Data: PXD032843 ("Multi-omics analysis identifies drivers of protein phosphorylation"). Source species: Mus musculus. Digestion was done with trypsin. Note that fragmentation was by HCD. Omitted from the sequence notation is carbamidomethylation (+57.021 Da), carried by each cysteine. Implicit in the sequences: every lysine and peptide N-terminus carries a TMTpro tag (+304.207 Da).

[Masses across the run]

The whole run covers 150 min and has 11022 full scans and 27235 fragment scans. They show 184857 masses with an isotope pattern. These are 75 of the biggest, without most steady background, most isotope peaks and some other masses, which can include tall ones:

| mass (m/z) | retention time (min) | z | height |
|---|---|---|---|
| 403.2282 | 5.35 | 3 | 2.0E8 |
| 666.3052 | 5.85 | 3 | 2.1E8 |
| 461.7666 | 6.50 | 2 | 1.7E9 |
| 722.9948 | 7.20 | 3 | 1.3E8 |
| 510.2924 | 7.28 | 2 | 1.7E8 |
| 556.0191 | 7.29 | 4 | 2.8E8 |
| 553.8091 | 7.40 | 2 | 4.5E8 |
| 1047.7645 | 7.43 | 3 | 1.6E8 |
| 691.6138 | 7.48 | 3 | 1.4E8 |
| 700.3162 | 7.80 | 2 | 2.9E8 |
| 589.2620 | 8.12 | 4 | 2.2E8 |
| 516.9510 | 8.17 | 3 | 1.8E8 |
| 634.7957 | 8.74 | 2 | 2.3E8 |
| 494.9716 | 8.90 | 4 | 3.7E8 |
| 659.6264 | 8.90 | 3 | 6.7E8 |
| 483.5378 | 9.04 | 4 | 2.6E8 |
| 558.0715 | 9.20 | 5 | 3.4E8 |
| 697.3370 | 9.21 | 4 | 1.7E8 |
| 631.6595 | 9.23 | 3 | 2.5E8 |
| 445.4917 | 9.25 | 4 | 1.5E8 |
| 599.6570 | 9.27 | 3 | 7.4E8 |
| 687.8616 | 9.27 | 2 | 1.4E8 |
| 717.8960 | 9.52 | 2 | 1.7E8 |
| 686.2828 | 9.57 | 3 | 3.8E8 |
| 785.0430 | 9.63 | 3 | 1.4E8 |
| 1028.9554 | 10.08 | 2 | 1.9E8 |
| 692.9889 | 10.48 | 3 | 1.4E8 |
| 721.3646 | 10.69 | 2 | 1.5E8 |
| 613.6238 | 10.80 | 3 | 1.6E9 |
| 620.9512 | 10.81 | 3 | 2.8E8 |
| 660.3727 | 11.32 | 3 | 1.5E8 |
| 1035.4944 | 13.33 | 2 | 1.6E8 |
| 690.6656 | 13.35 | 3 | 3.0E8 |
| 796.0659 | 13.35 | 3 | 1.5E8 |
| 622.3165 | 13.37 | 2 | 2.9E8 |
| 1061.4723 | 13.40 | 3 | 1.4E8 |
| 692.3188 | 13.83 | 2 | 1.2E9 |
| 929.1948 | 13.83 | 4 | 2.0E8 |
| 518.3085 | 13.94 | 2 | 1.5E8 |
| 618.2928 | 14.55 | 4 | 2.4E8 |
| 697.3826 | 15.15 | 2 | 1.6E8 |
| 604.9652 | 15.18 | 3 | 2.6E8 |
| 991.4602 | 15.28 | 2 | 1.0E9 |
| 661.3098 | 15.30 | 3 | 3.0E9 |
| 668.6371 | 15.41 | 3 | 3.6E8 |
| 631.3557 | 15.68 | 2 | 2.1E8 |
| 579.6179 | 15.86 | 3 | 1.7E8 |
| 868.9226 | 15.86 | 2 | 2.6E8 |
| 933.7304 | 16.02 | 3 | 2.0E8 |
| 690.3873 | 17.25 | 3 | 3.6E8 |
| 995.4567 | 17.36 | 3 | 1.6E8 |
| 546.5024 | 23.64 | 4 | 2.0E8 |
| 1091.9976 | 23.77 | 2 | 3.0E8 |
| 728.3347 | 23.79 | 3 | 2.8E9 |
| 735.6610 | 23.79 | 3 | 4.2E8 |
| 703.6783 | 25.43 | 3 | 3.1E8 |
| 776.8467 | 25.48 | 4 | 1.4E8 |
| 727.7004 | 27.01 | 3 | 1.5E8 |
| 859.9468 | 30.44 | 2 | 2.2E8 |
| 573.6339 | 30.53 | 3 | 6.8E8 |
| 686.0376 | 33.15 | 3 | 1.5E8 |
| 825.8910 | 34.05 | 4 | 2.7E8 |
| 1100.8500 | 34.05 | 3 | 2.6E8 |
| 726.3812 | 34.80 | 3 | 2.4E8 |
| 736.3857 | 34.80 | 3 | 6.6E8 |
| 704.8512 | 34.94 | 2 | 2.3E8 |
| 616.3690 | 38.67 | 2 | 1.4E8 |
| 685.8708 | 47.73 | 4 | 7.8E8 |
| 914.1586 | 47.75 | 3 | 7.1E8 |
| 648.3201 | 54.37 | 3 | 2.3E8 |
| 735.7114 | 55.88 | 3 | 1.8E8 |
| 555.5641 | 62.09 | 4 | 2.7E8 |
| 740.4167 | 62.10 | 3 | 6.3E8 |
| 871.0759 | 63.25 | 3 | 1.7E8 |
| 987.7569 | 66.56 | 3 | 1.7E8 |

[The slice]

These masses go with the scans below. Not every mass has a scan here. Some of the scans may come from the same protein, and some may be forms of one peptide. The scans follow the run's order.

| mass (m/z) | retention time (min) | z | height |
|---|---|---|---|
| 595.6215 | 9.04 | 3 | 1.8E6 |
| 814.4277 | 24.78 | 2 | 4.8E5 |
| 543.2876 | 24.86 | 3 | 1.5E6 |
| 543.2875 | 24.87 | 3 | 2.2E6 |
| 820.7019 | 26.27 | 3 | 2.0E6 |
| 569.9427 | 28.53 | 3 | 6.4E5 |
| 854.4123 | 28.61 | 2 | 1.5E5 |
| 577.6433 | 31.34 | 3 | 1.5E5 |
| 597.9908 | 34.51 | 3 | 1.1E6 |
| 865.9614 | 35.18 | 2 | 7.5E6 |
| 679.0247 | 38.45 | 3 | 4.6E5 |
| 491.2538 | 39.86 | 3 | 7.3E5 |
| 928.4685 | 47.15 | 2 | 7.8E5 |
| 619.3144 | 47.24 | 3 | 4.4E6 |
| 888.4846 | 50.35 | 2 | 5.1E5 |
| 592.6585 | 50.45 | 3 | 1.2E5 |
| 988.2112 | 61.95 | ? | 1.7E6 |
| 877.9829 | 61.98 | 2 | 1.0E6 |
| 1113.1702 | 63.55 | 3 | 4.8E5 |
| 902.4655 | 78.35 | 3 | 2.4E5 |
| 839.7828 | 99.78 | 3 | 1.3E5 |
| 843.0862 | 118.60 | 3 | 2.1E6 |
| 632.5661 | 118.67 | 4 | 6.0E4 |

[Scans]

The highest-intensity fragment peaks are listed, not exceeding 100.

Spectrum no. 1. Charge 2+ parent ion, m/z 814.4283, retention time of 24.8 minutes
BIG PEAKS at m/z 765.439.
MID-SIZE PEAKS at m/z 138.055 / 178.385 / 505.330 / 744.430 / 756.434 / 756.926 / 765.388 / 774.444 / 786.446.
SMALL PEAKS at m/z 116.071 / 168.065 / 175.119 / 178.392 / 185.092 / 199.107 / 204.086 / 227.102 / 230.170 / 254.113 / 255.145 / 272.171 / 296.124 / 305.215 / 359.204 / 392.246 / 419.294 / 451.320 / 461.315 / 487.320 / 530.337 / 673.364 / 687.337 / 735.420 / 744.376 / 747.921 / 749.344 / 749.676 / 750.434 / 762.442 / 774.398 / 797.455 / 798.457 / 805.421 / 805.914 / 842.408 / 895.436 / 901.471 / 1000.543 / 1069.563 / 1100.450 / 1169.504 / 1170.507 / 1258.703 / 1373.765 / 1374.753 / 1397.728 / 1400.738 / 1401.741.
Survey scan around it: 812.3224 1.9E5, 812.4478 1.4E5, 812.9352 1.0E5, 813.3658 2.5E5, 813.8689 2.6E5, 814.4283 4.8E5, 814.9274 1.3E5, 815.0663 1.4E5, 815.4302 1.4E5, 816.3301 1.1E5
Proposed peptide: RS[Phospho]VDISLGGSPR
Certainty: 99%
Annotation: 765.439 [precursor-H3PO4^2]; 786.446 [y8]; 744.430 [b4-H3PO4]; 805.914 [precursor-NH3^2]; 1069.563 [y11-H3PO4]; 461.315 [b1]; 272.171 [y2]; 175.119 [y1]; 1000.543 [y10]; 185.092 [int(SP)]; 842.408 [b4]; 530.337 [b2-H3PO4]; 805.421 [precursor-H2O^2]; 673.364 [y7]; 901.471 [y9]; 1258.703 [b10-H3PO4]; 255.145 [y2-NH3]; 305.215 [intact tag]; 359.204 [y3]

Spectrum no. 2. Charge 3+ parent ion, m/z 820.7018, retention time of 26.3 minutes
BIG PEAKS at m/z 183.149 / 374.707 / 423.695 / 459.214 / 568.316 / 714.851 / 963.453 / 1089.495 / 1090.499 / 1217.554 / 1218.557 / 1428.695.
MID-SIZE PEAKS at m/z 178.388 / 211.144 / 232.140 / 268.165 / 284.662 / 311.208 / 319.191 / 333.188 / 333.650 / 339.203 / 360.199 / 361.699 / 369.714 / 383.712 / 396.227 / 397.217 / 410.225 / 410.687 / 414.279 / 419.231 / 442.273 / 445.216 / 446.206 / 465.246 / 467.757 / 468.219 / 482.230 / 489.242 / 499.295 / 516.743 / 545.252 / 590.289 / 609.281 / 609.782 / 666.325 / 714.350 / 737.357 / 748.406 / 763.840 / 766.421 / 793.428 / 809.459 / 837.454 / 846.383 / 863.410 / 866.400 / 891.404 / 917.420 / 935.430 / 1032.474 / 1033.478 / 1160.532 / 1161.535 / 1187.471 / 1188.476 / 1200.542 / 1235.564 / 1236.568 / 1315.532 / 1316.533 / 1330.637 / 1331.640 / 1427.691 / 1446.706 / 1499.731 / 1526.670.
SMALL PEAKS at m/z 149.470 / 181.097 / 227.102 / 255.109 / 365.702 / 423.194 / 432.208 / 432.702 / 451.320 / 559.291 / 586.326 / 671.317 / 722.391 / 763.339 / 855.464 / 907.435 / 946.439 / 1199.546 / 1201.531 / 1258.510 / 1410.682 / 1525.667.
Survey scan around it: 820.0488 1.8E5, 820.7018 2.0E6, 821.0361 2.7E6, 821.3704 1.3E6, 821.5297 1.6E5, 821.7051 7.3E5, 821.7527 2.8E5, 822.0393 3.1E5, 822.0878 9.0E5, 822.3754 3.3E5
Proposed peptide: HGS[Phospho]PTAPIGAGS[Phospho]PEFTEQGR
Certainty: 99%
Annotation: 423.695 [b5-H2O^2]; 1218.557 [y12-H3PO4 M+1]; 963.453 [y8]; 1217.554 [y12-H3PO4]; 568.316 [b3-H3PO4]; 183.149 [int(PI-CO)]; 1090.499 [y10-H3PO4 M+1]; 1089.495 [y10-H3PO4]; 459.214 [b6-H2O^2]; 737.357 [y6]; 837.454 [b6-H3PO4]; 268.165 [int(PIG)]; 419.231 [b6-H3PO4^2]; 917.420 [b6-H2O]; 590.289 [y5]; 442.273 [b1]; 1427.691 [y14-H3PO4]; 846.383 [b5-H2O]; 1331.640 [b11 M+1]; 714.350 [y14-H3PO4^2]; 1161.535 [y11-H3PO4 M+1]; 360.199 [y3]; 333.650 [b3^2]; 1160.532 [y11-H3PO4]; 1316.533 [y12 M+1]; 935.430 [b6]; 284.662 [b3-H3PO4^2]; 211.144 [int(PI)]; 1315.532 [y12]; 545.252 [y10-H3PO4^2]; 1330.637 [b11]; 516.743 [b7^2]; 339.203 [int(APIG)]; 609.782 [y12-H3PO4^2 M+1]; 468.219 [b6^2]; 489.242 [y4]; 1033.478 [b7 M+1]; 1032.474 [b7]; 609.281 [y12-H3PO4^2]; 866.400 [y7]; 232.140 [y2]; 383.712 [b5-H3PO4^2]; 499.295 [b2]; 396.227 [int(PIGAG)]; 467.757 [b7-H3PO4^2]; 766.421 [b5-H3PO4]; 414.279 [a1]; 1188.476 [y10 M+1]; 333.188 [b4-H3PO4^2]; 1187.471 [y10]; 482.230 [y8^2]; 763.339 [b4]; 1525.667 [y14]; 227.102 [int(PE)]; 1258.510 [y11]; 432.702 [b5^2]; 907.435 [a6]

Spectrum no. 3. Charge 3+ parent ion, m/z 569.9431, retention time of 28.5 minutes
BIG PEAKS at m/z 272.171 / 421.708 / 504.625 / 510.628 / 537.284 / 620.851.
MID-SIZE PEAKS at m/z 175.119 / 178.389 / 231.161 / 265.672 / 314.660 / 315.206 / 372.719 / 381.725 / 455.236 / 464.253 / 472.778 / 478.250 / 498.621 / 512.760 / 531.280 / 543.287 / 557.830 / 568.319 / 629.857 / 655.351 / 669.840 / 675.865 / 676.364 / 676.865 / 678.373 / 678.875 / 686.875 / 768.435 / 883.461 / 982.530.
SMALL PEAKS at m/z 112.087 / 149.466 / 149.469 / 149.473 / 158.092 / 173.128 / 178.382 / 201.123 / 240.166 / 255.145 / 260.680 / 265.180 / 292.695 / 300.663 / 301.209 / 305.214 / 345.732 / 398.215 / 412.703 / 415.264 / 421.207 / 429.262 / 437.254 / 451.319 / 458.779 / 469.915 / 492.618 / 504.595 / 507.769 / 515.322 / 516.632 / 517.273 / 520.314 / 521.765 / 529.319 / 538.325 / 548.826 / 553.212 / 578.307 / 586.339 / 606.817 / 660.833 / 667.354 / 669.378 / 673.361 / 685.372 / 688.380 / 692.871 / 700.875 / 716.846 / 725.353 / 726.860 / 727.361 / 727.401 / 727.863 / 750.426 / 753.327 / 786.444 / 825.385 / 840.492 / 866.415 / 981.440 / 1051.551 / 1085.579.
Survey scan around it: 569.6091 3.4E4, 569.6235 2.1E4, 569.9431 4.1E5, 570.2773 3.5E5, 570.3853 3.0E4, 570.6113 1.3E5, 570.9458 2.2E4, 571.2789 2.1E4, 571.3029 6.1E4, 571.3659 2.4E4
Against scan 1, this peptide measures about 79.97 Da heavier. Shared peaks include that scan's y1 and y2. Moved by the same mass: scan 1's y7 to 753.327, y8 to 866.415, y9 to 981.440.
Proposed peptide: RS[Phospho]VDISLGGS[Phospho]PR
Certainty: 99%
Annotation: 272.171 [y2]; 537.284 [precursor-H3PO4^3]; 421.708 [b4^2]; 372.719 [b4-H3PO4^2]; 768.435 [y8-H3PO4]; 655.351 [y7-H3PO4]; 669.840 [b10-H3PO4^2]; 314.660 [b2^2]; 175.119 [y1]; 315.206 [b3-H3PO4^2]; 455.236 [y5-H3PO4]; 265.672 [b2-H3PO4^2]; 512.760 [b6-H2O^2]; 231.161 [b1^2]; 568.319 [y6-H3PO4]; 883.461 [y9-H3PO4]; 478.250 [b5^2]; 557.830 [b8-H3PO4^2]; 472.778 [b6-H3PO4^2]; 982.530 [y10-H3PO4]; 255.145 [y2-NH3]; 753.327 [y7]; 586.339 [b9-H3PO4^2]; 825.385 [b4-NH3]; 398.215 [y4-H3PO4]; 553.212 [y5]; 521.765 [b6^2]; 578.307 [b7^2]; 606.817 [b8^2]; 529.319 [b7-H3PO4^2]; 866.415 [y8]; 429.262 [b5-H3PO4^2]; 173.128 [int(IS-CO)]; 158.092 [y1-NH3]; 412.703 [b4-H2O^2]; 112.087 [imm R-NH3]; 981.440 [y9]; 201.123 [int(IS)]; 305.214 [intact tag]

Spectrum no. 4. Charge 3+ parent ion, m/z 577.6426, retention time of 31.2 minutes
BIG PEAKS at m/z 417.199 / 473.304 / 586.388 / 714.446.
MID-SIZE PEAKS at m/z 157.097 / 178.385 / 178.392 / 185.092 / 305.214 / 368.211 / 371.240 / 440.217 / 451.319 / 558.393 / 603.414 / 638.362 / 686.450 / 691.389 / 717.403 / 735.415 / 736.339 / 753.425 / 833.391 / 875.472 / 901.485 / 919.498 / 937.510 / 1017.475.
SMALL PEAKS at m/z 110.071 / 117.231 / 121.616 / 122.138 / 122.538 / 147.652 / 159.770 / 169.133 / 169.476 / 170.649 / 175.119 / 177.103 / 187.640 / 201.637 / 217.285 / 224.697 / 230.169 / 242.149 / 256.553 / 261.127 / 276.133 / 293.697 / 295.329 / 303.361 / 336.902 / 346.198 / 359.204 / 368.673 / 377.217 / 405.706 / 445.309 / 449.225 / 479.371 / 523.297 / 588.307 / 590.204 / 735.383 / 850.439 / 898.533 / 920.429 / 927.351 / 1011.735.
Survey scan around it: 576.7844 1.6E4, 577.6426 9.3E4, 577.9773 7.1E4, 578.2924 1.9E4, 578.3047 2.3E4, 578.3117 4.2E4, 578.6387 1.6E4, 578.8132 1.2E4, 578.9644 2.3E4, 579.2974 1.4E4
Proposed peptide: PALQPSPPTS[Phospho]PVR
Certainty: 90%
Other contenders: PALQPSPPT[Phospho]SPVR - 5%
Annotation for the leading candidate: 473.304 [b2]; 586.388 [b3]; 417.199 [y7^2]; 714.446 [b4]; 919.498 [y9-H3PO4]; 833.391 [y7]; 735.415 [y7-H3PO4]; 371.240 [y3]; 1017.475 [y9]; 638.362 [y6-H3PO4]; 558.393 [a3]; 736.339 [y6]; 368.211 [y7-H3PO4^2]; 686.450 [a4]; 305.214 [intact tag]; 157.097 [int(PS-CO)]; 185.092 [int(PS)]; 368.673 [y6^2]; 175.119 [y1]; 242.149 [int(LQ)]; 445.309 [a2]; 898.533 [b6]; 920.429 [y8]

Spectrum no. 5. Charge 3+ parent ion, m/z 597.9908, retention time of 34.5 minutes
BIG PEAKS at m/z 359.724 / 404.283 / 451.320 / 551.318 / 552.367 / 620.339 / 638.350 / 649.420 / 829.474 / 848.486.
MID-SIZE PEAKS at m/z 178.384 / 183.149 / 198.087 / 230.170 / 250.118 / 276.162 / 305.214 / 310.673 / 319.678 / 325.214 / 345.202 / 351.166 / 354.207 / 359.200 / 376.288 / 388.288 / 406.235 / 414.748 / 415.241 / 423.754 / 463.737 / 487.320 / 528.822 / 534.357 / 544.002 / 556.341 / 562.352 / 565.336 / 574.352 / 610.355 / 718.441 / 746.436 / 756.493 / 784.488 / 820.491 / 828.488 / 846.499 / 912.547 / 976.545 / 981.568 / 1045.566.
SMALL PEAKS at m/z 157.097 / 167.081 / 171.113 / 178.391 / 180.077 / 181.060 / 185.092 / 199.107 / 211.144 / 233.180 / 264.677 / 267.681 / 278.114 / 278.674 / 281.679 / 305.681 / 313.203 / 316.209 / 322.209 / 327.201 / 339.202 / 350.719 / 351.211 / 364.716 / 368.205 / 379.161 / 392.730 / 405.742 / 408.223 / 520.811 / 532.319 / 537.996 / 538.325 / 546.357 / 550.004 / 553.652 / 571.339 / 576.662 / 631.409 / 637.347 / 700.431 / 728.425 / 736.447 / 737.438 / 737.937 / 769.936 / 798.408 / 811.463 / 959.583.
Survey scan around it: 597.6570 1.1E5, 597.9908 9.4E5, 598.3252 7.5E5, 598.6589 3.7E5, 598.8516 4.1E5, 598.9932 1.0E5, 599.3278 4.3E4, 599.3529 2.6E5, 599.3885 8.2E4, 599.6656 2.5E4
Proposed peptide: VM[Oxidation]SPLQS[Phospho]PTK
Certainty: 99%
Annotation: 638.350 [b3]; 649.420 [y3]; 451.320 [y1]; 359.724 [y4-H3PO4^2]; 552.367 [y2]; 848.486 [b5]; 404.283 [b1]; 551.318 [b2]; 620.339 [b3-H2O]; 325.214 [y3^2]; 574.352 [b3-CH4SO]; 784.488 [b5-CH4SO]; 718.441 [y4-H3PO4]; 820.491 [a5]; 183.149 [int(PL-CO)]; 846.499 [y5-H3PO4]; 610.355 [a3]; 976.545 [b6]; 376.288 [a1]; 305.214 [intact tag]; 1045.566 [b7-H3PO4]; 534.357 [y2-H2O]; 487.320 [b2-CH4SO]; 912.547 [b6-CH4SO]; 423.754 [y5-H3PO4^2]; 528.822 [y7-H3PO4^2]; 463.737 [y5-H2O^2]; 565.336 [precursor-H3PO4^3]; 339.202 [int(PLQ)]; 171.113 [int(PT-CO)]; 211.144 [int(PL)]; 631.409 [y3-H2O]; 185.092 [int(SP)]; 167.081 [int(SP-H2O)]; 576.662 [precursor-CH4SO^3]; 959.583 [y6-H3PO4]; 798.408 [y4-H2O]; 316.209 [y3-H2O^2]; 267.681 [y2-H2O^2]; 157.097 [int(SP-CO)]; 199.107 [int(PT)]

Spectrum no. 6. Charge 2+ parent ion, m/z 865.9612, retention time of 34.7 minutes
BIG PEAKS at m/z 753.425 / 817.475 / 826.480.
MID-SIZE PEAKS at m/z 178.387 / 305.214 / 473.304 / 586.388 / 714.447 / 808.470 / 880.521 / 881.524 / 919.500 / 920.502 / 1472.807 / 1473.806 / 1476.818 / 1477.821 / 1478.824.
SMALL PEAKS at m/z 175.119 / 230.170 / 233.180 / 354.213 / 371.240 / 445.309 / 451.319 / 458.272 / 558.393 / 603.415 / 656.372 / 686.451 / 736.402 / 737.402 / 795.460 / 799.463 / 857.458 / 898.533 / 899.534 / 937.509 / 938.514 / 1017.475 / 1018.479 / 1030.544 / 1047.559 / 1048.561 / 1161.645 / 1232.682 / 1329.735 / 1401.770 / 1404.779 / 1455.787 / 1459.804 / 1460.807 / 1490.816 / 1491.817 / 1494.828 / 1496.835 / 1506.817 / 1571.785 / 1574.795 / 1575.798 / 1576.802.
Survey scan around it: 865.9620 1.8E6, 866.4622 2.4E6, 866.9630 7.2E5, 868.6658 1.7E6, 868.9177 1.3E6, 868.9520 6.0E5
The same neutral mass as scan 4, in a different charge state, but 3 min later. A modification may sit on another residue here, which would move the fragments between the two sites. The peaks in common include that scan's b2, b3, b4, y1, y3 and y9.
Proposed peptide: PALQPS[Phospho]PPTSPVR
Certainty: 99%
Annotation: 753.425 [y7]; 714.447 [b4]; 881.524 [b6-H3PO4 M+1]; 919.500 [y9-H3PO4]; 586.388 [b3]; 880.521 [b6-H3PO4]; 473.304 [b2]; 305.214 [intact tag]; 175.119 [y1]; 445.309 [a2]; 558.393 [a3]; 371.240 [y3]; 354.213 [y3-NH3]; 686.451 [a4]; 736.402 [y7-NH3]; 1017.475 [y9]; 458.272 [y4]; 1047.559 [y10-H3PO4]; 656.372 [y6]

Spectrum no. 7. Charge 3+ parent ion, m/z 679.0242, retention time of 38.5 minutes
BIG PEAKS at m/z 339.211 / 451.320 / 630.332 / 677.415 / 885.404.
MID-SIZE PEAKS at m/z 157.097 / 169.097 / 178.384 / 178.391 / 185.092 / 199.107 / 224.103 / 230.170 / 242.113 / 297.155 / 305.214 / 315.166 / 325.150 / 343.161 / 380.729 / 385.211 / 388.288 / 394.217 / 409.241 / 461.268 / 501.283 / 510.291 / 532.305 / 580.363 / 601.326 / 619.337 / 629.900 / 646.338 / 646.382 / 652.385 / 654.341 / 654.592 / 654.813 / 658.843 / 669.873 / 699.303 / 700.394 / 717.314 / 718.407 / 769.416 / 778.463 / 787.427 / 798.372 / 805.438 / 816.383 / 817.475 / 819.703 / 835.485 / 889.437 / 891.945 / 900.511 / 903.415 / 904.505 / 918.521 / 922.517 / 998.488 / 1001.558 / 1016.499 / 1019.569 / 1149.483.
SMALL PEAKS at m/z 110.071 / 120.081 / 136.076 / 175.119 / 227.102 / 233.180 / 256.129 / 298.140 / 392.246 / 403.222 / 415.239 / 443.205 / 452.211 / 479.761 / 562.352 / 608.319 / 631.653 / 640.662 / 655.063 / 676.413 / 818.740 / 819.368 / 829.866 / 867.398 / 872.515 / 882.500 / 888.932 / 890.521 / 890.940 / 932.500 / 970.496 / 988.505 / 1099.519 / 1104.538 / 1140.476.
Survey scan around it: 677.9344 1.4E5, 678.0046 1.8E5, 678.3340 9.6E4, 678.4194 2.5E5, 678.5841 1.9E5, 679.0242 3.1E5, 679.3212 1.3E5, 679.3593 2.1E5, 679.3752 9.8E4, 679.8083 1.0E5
Proposed peptide: SS[Phospho]ASVSLPSGTPEK
Certainty: 95%
Annotation: 677.415 [y3]; 451.320 [y1]; 885.404 [b6-H2O]; 339.211 [y3^2]; 1019.569 [y7]; 998.488 [b7-H2O]; 580.363 [y2]; 699.303 [b4-H2O]; 343.161 [int(PSGT)]; 501.283 [y7-H2O^2]; 798.372 [b5-H2O]; 532.305 [b3-H3PO4]; 305.214 [intact tag]; 918.521 [b7-H3PO4]; 1001.558 [y7-H2O]; 510.291 [y7^2]; 185.092 [int(PS)]; 409.241 [y5-H2O^2]; 805.438 [b6-H3PO4]; 717.314 [b4]; 619.337 [b4-H3PO4]; 835.485 [y5]; 224.103 [int(PSG-H2O)]; 922.517 [y6]; 157.097 [int(PS-CO)]; 242.113 [int(PSG)]; 904.505 [y6-H2O]; 199.107 [int(TP)]; 778.463 [y4]; 385.211 [int(SLPS)]; 816.383 [b5]; 903.415 [b6]; 1016.499 [b7]; 461.268 [b2-H3PO4]; 718.407 [b5-H3PO4]; 817.475 [y5-H2O]; 380.729 [y4-H2O^2]; 256.129 [int(GTP)]; 562.352 [y2-H2O]; 227.102 [int(PE)]; 392.246 [b1]; 988.505 [a7]

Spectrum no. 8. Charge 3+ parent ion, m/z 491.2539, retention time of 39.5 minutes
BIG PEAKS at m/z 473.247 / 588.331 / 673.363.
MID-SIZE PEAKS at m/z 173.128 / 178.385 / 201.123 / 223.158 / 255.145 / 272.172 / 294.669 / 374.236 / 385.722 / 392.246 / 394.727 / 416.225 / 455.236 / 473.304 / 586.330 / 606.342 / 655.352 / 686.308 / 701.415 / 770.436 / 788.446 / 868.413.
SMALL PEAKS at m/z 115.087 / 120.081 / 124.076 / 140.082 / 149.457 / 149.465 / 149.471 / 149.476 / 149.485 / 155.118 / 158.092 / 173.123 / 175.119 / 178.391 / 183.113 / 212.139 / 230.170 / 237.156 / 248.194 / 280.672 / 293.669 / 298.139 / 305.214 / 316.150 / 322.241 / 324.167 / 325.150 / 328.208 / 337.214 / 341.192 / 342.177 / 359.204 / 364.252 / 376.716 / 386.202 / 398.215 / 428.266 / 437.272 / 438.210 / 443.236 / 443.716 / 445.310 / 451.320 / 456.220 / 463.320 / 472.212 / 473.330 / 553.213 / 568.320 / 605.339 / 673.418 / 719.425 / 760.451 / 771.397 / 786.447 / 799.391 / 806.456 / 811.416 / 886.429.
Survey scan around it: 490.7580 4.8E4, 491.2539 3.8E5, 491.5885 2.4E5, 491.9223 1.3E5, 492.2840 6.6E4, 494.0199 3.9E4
Compared with scan 1, the neutral mass is about 156.10 Da lighter. Recurring here: scan 1's y1, y2, y3, y7 and y8. Shifted by that mass: scan 1's b4 to 686.308 (b3 here).
Proposed peptide: S[Phospho]VDISLGGSPR
Certainty: 99%
Annotation: 473.247 [y5]; 588.331 [b3-H3PO4]; 673.363 [y7]; 686.308 [b3]; 586.330 [y6]; 473.304 [b2-H3PO4]; 255.145 [y2-NH3]; 173.128 [int(IS-CO)]; 455.236 [y5-H2O]; 868.413 [b5-H2O]; 788.446 [b5-H3PO4]; 416.225 [y4]; 272.172 [y2]; 201.123 [int(IS)]; 655.352 [y7-H2O]; 701.415 [b4-H3PO4]; 175.119 [y1]; 183.113 [int(IS-H2O)]; 568.320 [y6-H2O]; 305.214 [intact tag]; 799.391 [b4]; 456.220 [y5-NH3]; 342.177 [y3-NH3]; 786.447 [y8]; 398.215 [y4-H2O]; 359.204 [y3]; 298.139 [int(DIS-H2O)]; 293.669 [y6^2]; 158.092 [y1-NH3]; 771.397 [a4]; 316.150 [int(DIS)]; 886.429 [b5]; 472.212 [b1]; 341.192 [y3-H2O]

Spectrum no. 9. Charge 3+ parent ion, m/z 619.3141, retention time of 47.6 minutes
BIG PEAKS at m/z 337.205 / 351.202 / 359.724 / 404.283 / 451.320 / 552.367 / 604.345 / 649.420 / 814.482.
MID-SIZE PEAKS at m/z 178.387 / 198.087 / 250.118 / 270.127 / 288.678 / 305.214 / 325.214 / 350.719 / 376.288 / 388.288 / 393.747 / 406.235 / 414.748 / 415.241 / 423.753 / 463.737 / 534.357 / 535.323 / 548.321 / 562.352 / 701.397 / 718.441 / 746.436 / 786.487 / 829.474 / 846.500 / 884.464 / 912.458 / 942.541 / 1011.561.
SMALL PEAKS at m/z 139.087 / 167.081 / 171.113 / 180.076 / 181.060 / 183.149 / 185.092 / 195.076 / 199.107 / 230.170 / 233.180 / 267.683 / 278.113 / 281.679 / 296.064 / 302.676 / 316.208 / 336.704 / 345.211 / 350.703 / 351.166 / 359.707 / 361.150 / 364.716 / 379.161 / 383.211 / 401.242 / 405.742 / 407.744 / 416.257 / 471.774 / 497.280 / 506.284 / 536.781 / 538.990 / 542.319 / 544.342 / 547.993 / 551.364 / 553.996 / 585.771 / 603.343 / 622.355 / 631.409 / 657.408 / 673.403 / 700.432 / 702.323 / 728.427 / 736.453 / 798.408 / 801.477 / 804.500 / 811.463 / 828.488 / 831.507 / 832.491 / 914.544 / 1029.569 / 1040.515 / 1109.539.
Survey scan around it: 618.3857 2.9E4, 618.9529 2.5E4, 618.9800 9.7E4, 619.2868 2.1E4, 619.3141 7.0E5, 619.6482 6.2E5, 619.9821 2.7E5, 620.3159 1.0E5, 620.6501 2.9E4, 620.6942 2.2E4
Relative to scan 5, the neutral mass is about 63.97 Da heavier. The peaks in common include that scan's b1, y1, y2, y3 and y3^2. Shifted by that mass: scan 5's b3 to 702.323, b5 to 912.458, b6 to 1040.515.
Proposed peptide: VMS[Phospho]PLQS[Phospho]PTK
Certainty: 99%
Annotation: 604.345 [b3-H3PO4]; 359.724 [y4-H3PO4^2]; 649.420 [y3]; 451.320 [y1]; 404.283 [b1]; 814.482 [b5-H3PO4]; 552.367 [y2]; 325.214 [y3^2]; 718.441 [y4-H3PO4]; 701.397 [b4-H3PO4]; 535.323 [b2]; 912.458 [b5]; 884.464 [a5]; 942.541 [b6-H3PO4]; 376.288 [a1]; 305.214 [intact tag]; 534.357 [y2-H2O]; 423.753 [y5-H3PO4^2]; 463.737 [y5-H2O^2]; 846.500 [y5-H3PO4]; 296.064 [int(QS[Phospho])]; 316.208 [y3-H2O^2]; 1109.539 [b7-H3PO4]; 631.409 [y3-H2O]; 798.408 [y4-H2O]; 171.113 [int(PT-CO)]; 199.107 [int(PT)]; 1040.515 [b6]; 267.683 [y2-H2O^2]; 702.323 [b3]

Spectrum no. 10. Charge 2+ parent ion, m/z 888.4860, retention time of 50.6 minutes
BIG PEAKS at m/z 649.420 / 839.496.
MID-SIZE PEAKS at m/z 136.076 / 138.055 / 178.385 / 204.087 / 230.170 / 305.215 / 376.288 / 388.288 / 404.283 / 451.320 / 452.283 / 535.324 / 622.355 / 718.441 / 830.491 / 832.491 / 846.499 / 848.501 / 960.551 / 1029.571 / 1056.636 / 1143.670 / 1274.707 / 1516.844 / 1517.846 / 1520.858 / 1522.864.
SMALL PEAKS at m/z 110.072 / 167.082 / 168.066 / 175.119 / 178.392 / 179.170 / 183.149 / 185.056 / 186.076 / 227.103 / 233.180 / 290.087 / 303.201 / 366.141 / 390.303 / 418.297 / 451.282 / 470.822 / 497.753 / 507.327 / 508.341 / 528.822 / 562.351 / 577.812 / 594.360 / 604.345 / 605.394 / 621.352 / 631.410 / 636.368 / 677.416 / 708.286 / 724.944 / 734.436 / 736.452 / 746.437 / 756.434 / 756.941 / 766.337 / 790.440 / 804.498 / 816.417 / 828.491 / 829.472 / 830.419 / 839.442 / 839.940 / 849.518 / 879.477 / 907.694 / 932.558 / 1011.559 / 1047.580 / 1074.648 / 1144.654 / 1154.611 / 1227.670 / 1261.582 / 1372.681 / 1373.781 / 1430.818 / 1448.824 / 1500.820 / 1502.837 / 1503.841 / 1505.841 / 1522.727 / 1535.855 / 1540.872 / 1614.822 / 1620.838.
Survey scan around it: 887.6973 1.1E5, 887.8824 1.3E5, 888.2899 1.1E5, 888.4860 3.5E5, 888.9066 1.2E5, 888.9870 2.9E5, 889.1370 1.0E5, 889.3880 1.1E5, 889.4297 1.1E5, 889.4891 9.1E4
Relative to scan 9, the neutral mass is about 79.96 Da lighter. Recurring here: scan 9's b1, b2, y1 and y3. Shifted by that mass: scan 9's b3 to 622.355, b5 to 832.491, b6 to 960.551.
Proposed peptide: VMSPLQS[Phospho]PTK
Certainty: 99%
Annotation: 839.496 [precursor-H3PO4^2]; 649.420 [y3]; 404.283 [b1]; 622.355 [b3]; 1029.571 [b7-H3PO4]; 451.320 [y1]; 1056.636 [y7-H3PO4]; 535.324 [b2]; 305.215 [intact tag]; 376.288 [a1]; 1274.707 [y9-H3PO4]; 960.551 [b6]; 832.491 [b5]; 718.441 [y4-H3PO4]; 1143.670 [y8-H3PO4]; 846.499 [y5-H3PO4]; 594.360 [a3]; 879.477 [precursor-H2O^2]; 604.345 [b3-H2O]; 631.410 [y3-H2O]; 1154.611 [y7]; 1227.670 [b9-H3PO4]; 816.417 [y4]; 577.812 [y7^2]; 1372.681 [y9]; 804.498 [a5]; 507.327 [a2]; 528.822 [y7-H3PO4^2]; 932.558 [a6]; 1144.654 [y8-H3PO4 M+1]

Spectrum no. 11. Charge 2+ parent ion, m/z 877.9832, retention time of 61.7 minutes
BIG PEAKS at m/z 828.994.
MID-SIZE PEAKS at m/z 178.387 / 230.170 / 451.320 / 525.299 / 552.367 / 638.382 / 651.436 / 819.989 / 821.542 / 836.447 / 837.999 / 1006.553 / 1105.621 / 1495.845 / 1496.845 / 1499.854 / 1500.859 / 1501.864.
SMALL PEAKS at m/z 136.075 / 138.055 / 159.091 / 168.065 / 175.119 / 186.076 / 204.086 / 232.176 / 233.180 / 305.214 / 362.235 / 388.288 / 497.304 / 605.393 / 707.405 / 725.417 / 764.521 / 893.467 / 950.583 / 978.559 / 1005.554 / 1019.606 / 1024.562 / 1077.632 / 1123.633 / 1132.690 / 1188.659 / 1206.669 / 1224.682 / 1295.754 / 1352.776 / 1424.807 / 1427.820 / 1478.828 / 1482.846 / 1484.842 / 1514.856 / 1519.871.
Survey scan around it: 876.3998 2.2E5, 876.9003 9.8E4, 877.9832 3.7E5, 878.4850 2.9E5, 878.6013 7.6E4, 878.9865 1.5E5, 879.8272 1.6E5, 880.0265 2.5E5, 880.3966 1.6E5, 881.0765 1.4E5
Proposed peptide: GYLS[Phospho]EGLVTK
Certainty: 99%
Annotation: 828.994 [precursor-H3PO4^2]; 552.367 [y2]; 451.320 [y1]; 525.299 [b2]; 1105.621 [b8-H3PO4]; 1006.553 [b7-H3PO4]; 821.542 [y5]; 836.447 [b5-H3PO4]; 651.436 [y3]; 638.382 [b3]; 707.405 [b4-H3PO4]; 362.235 [b1]; 305.214 [intact tag]; 893.467 [b6-H3PO4]; 1019.606 [y7-H3PO4]; 1206.669 [b9-H3PO4]; 497.304 [a2]; 1132.690 [y8-H3PO4]; 950.583 [y6]; 1295.754 [y9-H3PO4]; 764.521 [y4]; 136.075 [imm Y]

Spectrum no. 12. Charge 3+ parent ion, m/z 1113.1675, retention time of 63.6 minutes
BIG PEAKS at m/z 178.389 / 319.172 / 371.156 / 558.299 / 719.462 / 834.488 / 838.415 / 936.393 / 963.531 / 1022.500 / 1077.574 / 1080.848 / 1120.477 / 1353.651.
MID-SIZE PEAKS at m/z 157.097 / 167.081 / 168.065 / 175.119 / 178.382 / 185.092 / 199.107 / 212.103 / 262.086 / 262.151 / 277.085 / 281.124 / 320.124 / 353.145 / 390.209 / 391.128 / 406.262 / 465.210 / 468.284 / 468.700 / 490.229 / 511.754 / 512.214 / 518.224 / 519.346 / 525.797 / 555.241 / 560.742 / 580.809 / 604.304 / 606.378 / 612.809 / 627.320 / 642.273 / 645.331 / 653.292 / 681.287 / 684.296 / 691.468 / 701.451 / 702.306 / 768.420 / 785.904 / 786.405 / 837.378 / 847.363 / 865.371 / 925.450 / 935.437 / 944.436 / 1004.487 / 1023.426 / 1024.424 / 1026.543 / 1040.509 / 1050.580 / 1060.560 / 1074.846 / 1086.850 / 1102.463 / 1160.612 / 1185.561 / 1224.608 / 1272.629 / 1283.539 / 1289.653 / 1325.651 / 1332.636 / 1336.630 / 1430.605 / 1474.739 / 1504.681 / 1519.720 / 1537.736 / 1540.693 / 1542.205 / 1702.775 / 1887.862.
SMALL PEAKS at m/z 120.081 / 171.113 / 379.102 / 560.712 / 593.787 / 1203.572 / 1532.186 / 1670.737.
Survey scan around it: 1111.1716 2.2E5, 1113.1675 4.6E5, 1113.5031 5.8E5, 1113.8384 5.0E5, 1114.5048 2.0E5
Proposed peptide: TISIDENM[Oxidation]EPSPTGDFYPSPNS[Phospho]PAAGSR
Certainty: 99%
Annotation: 1022.500 [y11-H3PO4]; 558.299 [y6]; 1120.477 [y11]; 834.488 [b5]; 1353.651 [b9]; 1077.574 [b7]; 719.462 [b4]; 371.156 [int(PTGD)]; 319.172 [y3]; 963.531 [b6]; 838.415 [y9-H3PO4]; 936.393 [y9]; 1289.653 [b9-CH4SO]; 606.378 [b3]; 468.700 [y9^2]; 1224.608 [b8]; 519.346 [b2]; 1537.736 [b11]; 560.742 [y11^2]; 390.209 [y4]; 406.262 [b1]; 555.241 [int(PSPTGD)]; 157.097 [int(PS-CO)]; 1185.561 [y12-H3PO4]; 1336.630 [b9-NH3]; 925.450 [y10-H3PO4]; 1160.612 [b8-CH4SO]; 1325.651 [a9]; 1430.605 [y13]; 627.320 [y7-H3PO4]; 185.092 [int(PS)]; 1504.681 [y15-H3PO4]; 701.451 [b4-H2O]; 681.287 [int(PTGDFY)]; 1283.539 [y12]; 1702.775 [y17-H3PO4]; 512.214 [y10^2]; 1102.463 [y11-H2O]; 518.224 [int(PTGDF)]; 1519.720 [b11-H2O]; 175.119 [y1]; 277.085 [int(M[Oxidation]E)]; 642.273 [y12^2]; 1332.636 [y13-H3PO4]; 262.086 [int(NM[Oxidation])]; 199.107 [int(PT)]; 1023.426 [y10]; 691.468 [a4]; 212.103 [int(PN)]; 320.124 [int(GDF)]; 262.151 [y2]; 511.754 [y11-H3PO4^2]; 167.081 [int(PS-H2O)]; 391.128 [int(ENM[Oxidation])]; 379.102 [int(PNS[Phospho])]; 120.081 [imm F]; 171.113 [int(PT-CO)]

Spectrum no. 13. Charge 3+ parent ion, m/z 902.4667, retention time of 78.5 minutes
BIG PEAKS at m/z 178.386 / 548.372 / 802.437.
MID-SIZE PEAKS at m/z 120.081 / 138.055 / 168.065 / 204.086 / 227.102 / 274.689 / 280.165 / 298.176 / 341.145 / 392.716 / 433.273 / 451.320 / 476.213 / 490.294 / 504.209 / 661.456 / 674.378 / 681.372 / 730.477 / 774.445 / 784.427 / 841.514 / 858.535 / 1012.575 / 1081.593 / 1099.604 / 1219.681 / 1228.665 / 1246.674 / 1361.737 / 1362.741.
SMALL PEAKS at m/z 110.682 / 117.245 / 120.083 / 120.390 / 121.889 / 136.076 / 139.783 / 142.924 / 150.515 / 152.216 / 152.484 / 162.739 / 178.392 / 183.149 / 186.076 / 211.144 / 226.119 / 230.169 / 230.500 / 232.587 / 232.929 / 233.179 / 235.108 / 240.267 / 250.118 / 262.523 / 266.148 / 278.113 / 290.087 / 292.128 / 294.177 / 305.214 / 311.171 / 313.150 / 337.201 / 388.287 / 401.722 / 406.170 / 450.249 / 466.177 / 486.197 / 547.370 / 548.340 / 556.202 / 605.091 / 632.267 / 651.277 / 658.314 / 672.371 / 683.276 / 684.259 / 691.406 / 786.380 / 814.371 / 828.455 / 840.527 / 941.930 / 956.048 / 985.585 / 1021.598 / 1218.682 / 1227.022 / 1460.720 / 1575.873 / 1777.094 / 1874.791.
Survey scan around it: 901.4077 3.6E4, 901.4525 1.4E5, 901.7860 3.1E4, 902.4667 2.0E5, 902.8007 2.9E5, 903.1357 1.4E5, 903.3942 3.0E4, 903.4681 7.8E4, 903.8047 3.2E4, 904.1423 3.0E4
Proposed peptide: QGPSQPLSFPENYQS[Phospho]LPK
Certainty: 99%
Annotation: 548.372 [y2]; 802.437 [b5]; 433.273 [b1]; 451.320 [y1]; 280.165 [int(PLS-H2O)]; 1246.674 [b9]; 1228.665 [b9-H2O]; 1099.604 [b8]; 490.294 [b2]; 730.477 [y4-H3PO4]; 1012.575 [b7]; 341.145 [int(PEN)]; 274.689 [y2^2]; 1081.593 [b8-H2O]; 504.209 [int(PENY)]; 661.456 [y3]; 674.378 [b4]; 120.081 [imm F]; 858.535 [y5-H3PO4]; 681.372 [y9-H3PO4^2]; 1361.737 [y9-H3PO4]; 774.445 [a5]; 227.102 [int(PE)]; 298.176 [int(PLS)]; 784.427 [b5-H2O]; 250.118 [int(NY-CO)]; 632.267 [int(PENYQ)]; 1218.682 [a9]; 183.149 [int(PL-CO)]; 305.214 [intact tag]; 278.113 [int(NY)]; 211.144 [int(PL)]; 136.076 [imm Y]; 1021.598 [y6-H3PO4]; 406.170 [int(NYQ)]; 313.150 [int(PSQ)]; 828.455 [y4]; 292.128 [int(YQ)]; 235.108 [int(SF)]; 226.119 [int(QP)]

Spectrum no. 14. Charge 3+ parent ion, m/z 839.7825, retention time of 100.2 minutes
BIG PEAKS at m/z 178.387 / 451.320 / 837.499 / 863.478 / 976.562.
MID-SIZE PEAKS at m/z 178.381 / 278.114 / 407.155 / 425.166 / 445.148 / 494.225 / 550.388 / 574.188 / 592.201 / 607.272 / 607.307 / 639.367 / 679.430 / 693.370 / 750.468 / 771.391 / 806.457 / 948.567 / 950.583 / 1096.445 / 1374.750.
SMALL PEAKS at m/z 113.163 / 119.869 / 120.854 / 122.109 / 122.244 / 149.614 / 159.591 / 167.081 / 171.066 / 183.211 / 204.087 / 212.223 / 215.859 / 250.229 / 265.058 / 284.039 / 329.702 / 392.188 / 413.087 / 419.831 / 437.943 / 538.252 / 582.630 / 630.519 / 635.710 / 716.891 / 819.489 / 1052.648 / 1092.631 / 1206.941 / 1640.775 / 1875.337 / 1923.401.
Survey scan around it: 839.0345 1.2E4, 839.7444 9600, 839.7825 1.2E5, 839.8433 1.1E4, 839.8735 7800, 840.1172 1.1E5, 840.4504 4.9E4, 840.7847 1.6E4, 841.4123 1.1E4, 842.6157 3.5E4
Proposed peptide: AETSLGIPS[Phospho]PTEISAEVK
Certainty: 98%
Annotation: 976.562 [b7]; 863.478 [b6]; 837.499 [y5]; 451.320 [y1]; 550.388 [y2]; 679.430 [y3]; 806.457 [b5]; 948.567 [a7]; 750.468 [y4]; 950.583 [y6]; 693.370 [b4]; 771.391 [y11^2]; 592.201 [int(PS[Phospho]PTE)]; 639.367 [y9^2]; 265.058 [int(PS[Phospho])]; 819.489 [y5-H2O]

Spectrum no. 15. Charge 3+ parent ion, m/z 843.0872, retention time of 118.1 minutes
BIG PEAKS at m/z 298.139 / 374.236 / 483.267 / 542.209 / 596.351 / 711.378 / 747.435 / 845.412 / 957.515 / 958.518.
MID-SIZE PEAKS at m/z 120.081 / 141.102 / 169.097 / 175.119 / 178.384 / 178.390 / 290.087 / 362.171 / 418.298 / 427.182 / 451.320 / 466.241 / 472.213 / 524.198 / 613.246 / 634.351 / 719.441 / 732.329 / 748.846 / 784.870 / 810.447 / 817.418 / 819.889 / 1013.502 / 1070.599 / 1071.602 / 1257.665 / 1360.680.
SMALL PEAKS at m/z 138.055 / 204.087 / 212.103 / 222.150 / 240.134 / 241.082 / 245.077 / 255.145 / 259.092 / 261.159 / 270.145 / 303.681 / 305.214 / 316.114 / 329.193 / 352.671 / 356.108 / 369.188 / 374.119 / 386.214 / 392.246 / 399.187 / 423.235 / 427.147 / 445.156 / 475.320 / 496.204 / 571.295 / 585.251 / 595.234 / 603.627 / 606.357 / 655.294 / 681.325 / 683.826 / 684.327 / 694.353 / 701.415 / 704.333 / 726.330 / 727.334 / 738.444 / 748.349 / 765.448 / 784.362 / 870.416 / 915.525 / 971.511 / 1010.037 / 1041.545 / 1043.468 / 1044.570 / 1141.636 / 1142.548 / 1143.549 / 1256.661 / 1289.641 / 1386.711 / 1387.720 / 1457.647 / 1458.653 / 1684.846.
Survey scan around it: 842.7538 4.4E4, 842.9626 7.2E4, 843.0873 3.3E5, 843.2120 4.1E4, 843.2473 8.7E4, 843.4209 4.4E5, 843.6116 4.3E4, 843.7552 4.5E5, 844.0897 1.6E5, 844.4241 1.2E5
Proposed peptide: S[Phospho]PYLPAEEDALFVDLPGGPR
Certainty: 99%
Annotation: 845.412 [b4]; 542.209 [int(PAEED)]; 596.351 [y6]; 483.267 [y5]; 747.435 [b4-H3PO4]; 957.515 [y9]; 298.139 [int(PAE)]; 711.378 [y7]; 810.447 [y8]; 732.329 [b3]; 613.246 [int(PAEEDA)]; 427.182 [int(PAEE)]; 169.097 [int(PA)]; 817.418 [a4]; 634.351 [b3-H3PO4]; 1070.599 [y10]; 466.241 [y5-NH3]; 472.213 [b1]; 120.081 [imm F]; 141.102 [int(PA-CO)]; 1013.502 [b6]; 362.171 [int(FVD)]; 175.119 [y1]; 1141.636 [y11]; 259.092 [int(EE)]; 305.214 [intact tag]; 374.119 [int(EED)]; 386.214 [y4]; 704.333 [a3]; 1143.549 [b7 M+1]; 915.525 [b6-H3PO4]; 356.108 [int(EED-H2O)]; 1256.661 [y12]; 241.082 [int(EE-H2O)]; 445.156 [int(AEED)]; 261.159 [int(LF)]; 369.188 [y4-NH3]; 694.353 [y7-NH3]; 1142.548 [b7]; 1458.653 [b10 M+1]; 316.114 [int(EDA)]; 329.193 [y3]; 212.103 [int(PGG)]; 1044.570 [b7-H3PO4]; 245.077 [int(ED)]; 255.145 [y2-NH3]; 1457.647 [b10]

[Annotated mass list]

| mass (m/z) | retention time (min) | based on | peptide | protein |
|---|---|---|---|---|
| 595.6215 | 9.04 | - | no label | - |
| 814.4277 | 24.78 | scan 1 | RS[Phospho]VDISLGGSPR | Plekha7 |
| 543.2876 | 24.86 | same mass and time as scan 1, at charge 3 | RS[Phospho]VDISLGGSPR | Plekha7 |
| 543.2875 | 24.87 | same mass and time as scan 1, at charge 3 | RS[Phospho]VDISLGGSPR | Plekha7 |
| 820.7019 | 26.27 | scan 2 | HGS[Phospho]PTAPIGAGS[Phospho]PEFTEQGR | Plekha7 |
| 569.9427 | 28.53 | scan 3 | RS[Phospho]VDISLGGS[Phospho]PR | Plekha7 |
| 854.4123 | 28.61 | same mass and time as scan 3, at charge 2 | RS[Phospho]VDISLGGS[Phospho]PR | Plekha7 |
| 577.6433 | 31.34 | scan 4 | PALQPSPPTS[Phospho]PVR (site uncertain) | Plekha7 |
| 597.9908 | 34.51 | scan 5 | VM[Oxidation]SPLQS[Phospho]PTK | Plekha7 |
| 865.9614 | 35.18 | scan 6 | PALQPS[Phospho]PPTSPVR | Plekha7 |
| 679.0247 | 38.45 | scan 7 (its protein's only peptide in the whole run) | SS[Phospho]ASVSLPSGTPEK | Uncharacterized protein (Q99PL9) (rests on one peptide) |
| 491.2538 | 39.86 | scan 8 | S[Phospho]VDISLGGSPR | Plekha7 |
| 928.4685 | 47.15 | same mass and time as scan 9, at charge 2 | VMS[Phospho]PLQS[Phospho]PTK | Plekha7 |
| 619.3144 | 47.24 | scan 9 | VMS[Phospho]PLQS[Phospho]PTK | Plekha7 |
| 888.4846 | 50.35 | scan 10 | VMSPLQS[Phospho]PTK | Plekha7 |
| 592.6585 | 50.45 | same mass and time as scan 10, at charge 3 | VMSPLQS[Phospho]PTK | Plekha7 |
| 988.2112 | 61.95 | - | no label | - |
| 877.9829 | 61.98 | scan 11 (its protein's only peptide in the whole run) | GYLS[Phospho]EGLVTK | Mapk4 (rests on one peptide) |
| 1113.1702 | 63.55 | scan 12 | TISIDENM[Oxidation]EPSPTGDFYPSPNS[Phospho]PAAGSR | Nfib |
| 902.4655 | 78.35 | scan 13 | QGPSQPLSFPENYQS[Phospho]LPK | Plekha7 |
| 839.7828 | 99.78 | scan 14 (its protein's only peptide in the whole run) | AETSLGIPS[Phospho]PTEISAEVK | Fam114a2 (rests on one peptide) |
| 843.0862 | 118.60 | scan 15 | S[Phospho]PYLPAEEDALFVDLPGGPR | Plekha7 |
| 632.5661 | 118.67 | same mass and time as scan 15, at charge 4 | S[Phospho]PYLPAEEDALFVDLPGGPR | Plekha7 |

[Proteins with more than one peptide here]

- Scans 1, 2, 3, 4, 5, 6, 8, 9, 10, 13 and 15: 7 peptides of Pleckstrin homology domain-containing family A member 7 (Plekha7, Q3UIL6). These scans cover residues 362-381, 455-472, 531-550, 600-611, 859-871 and 898-907 of its 1118 residues.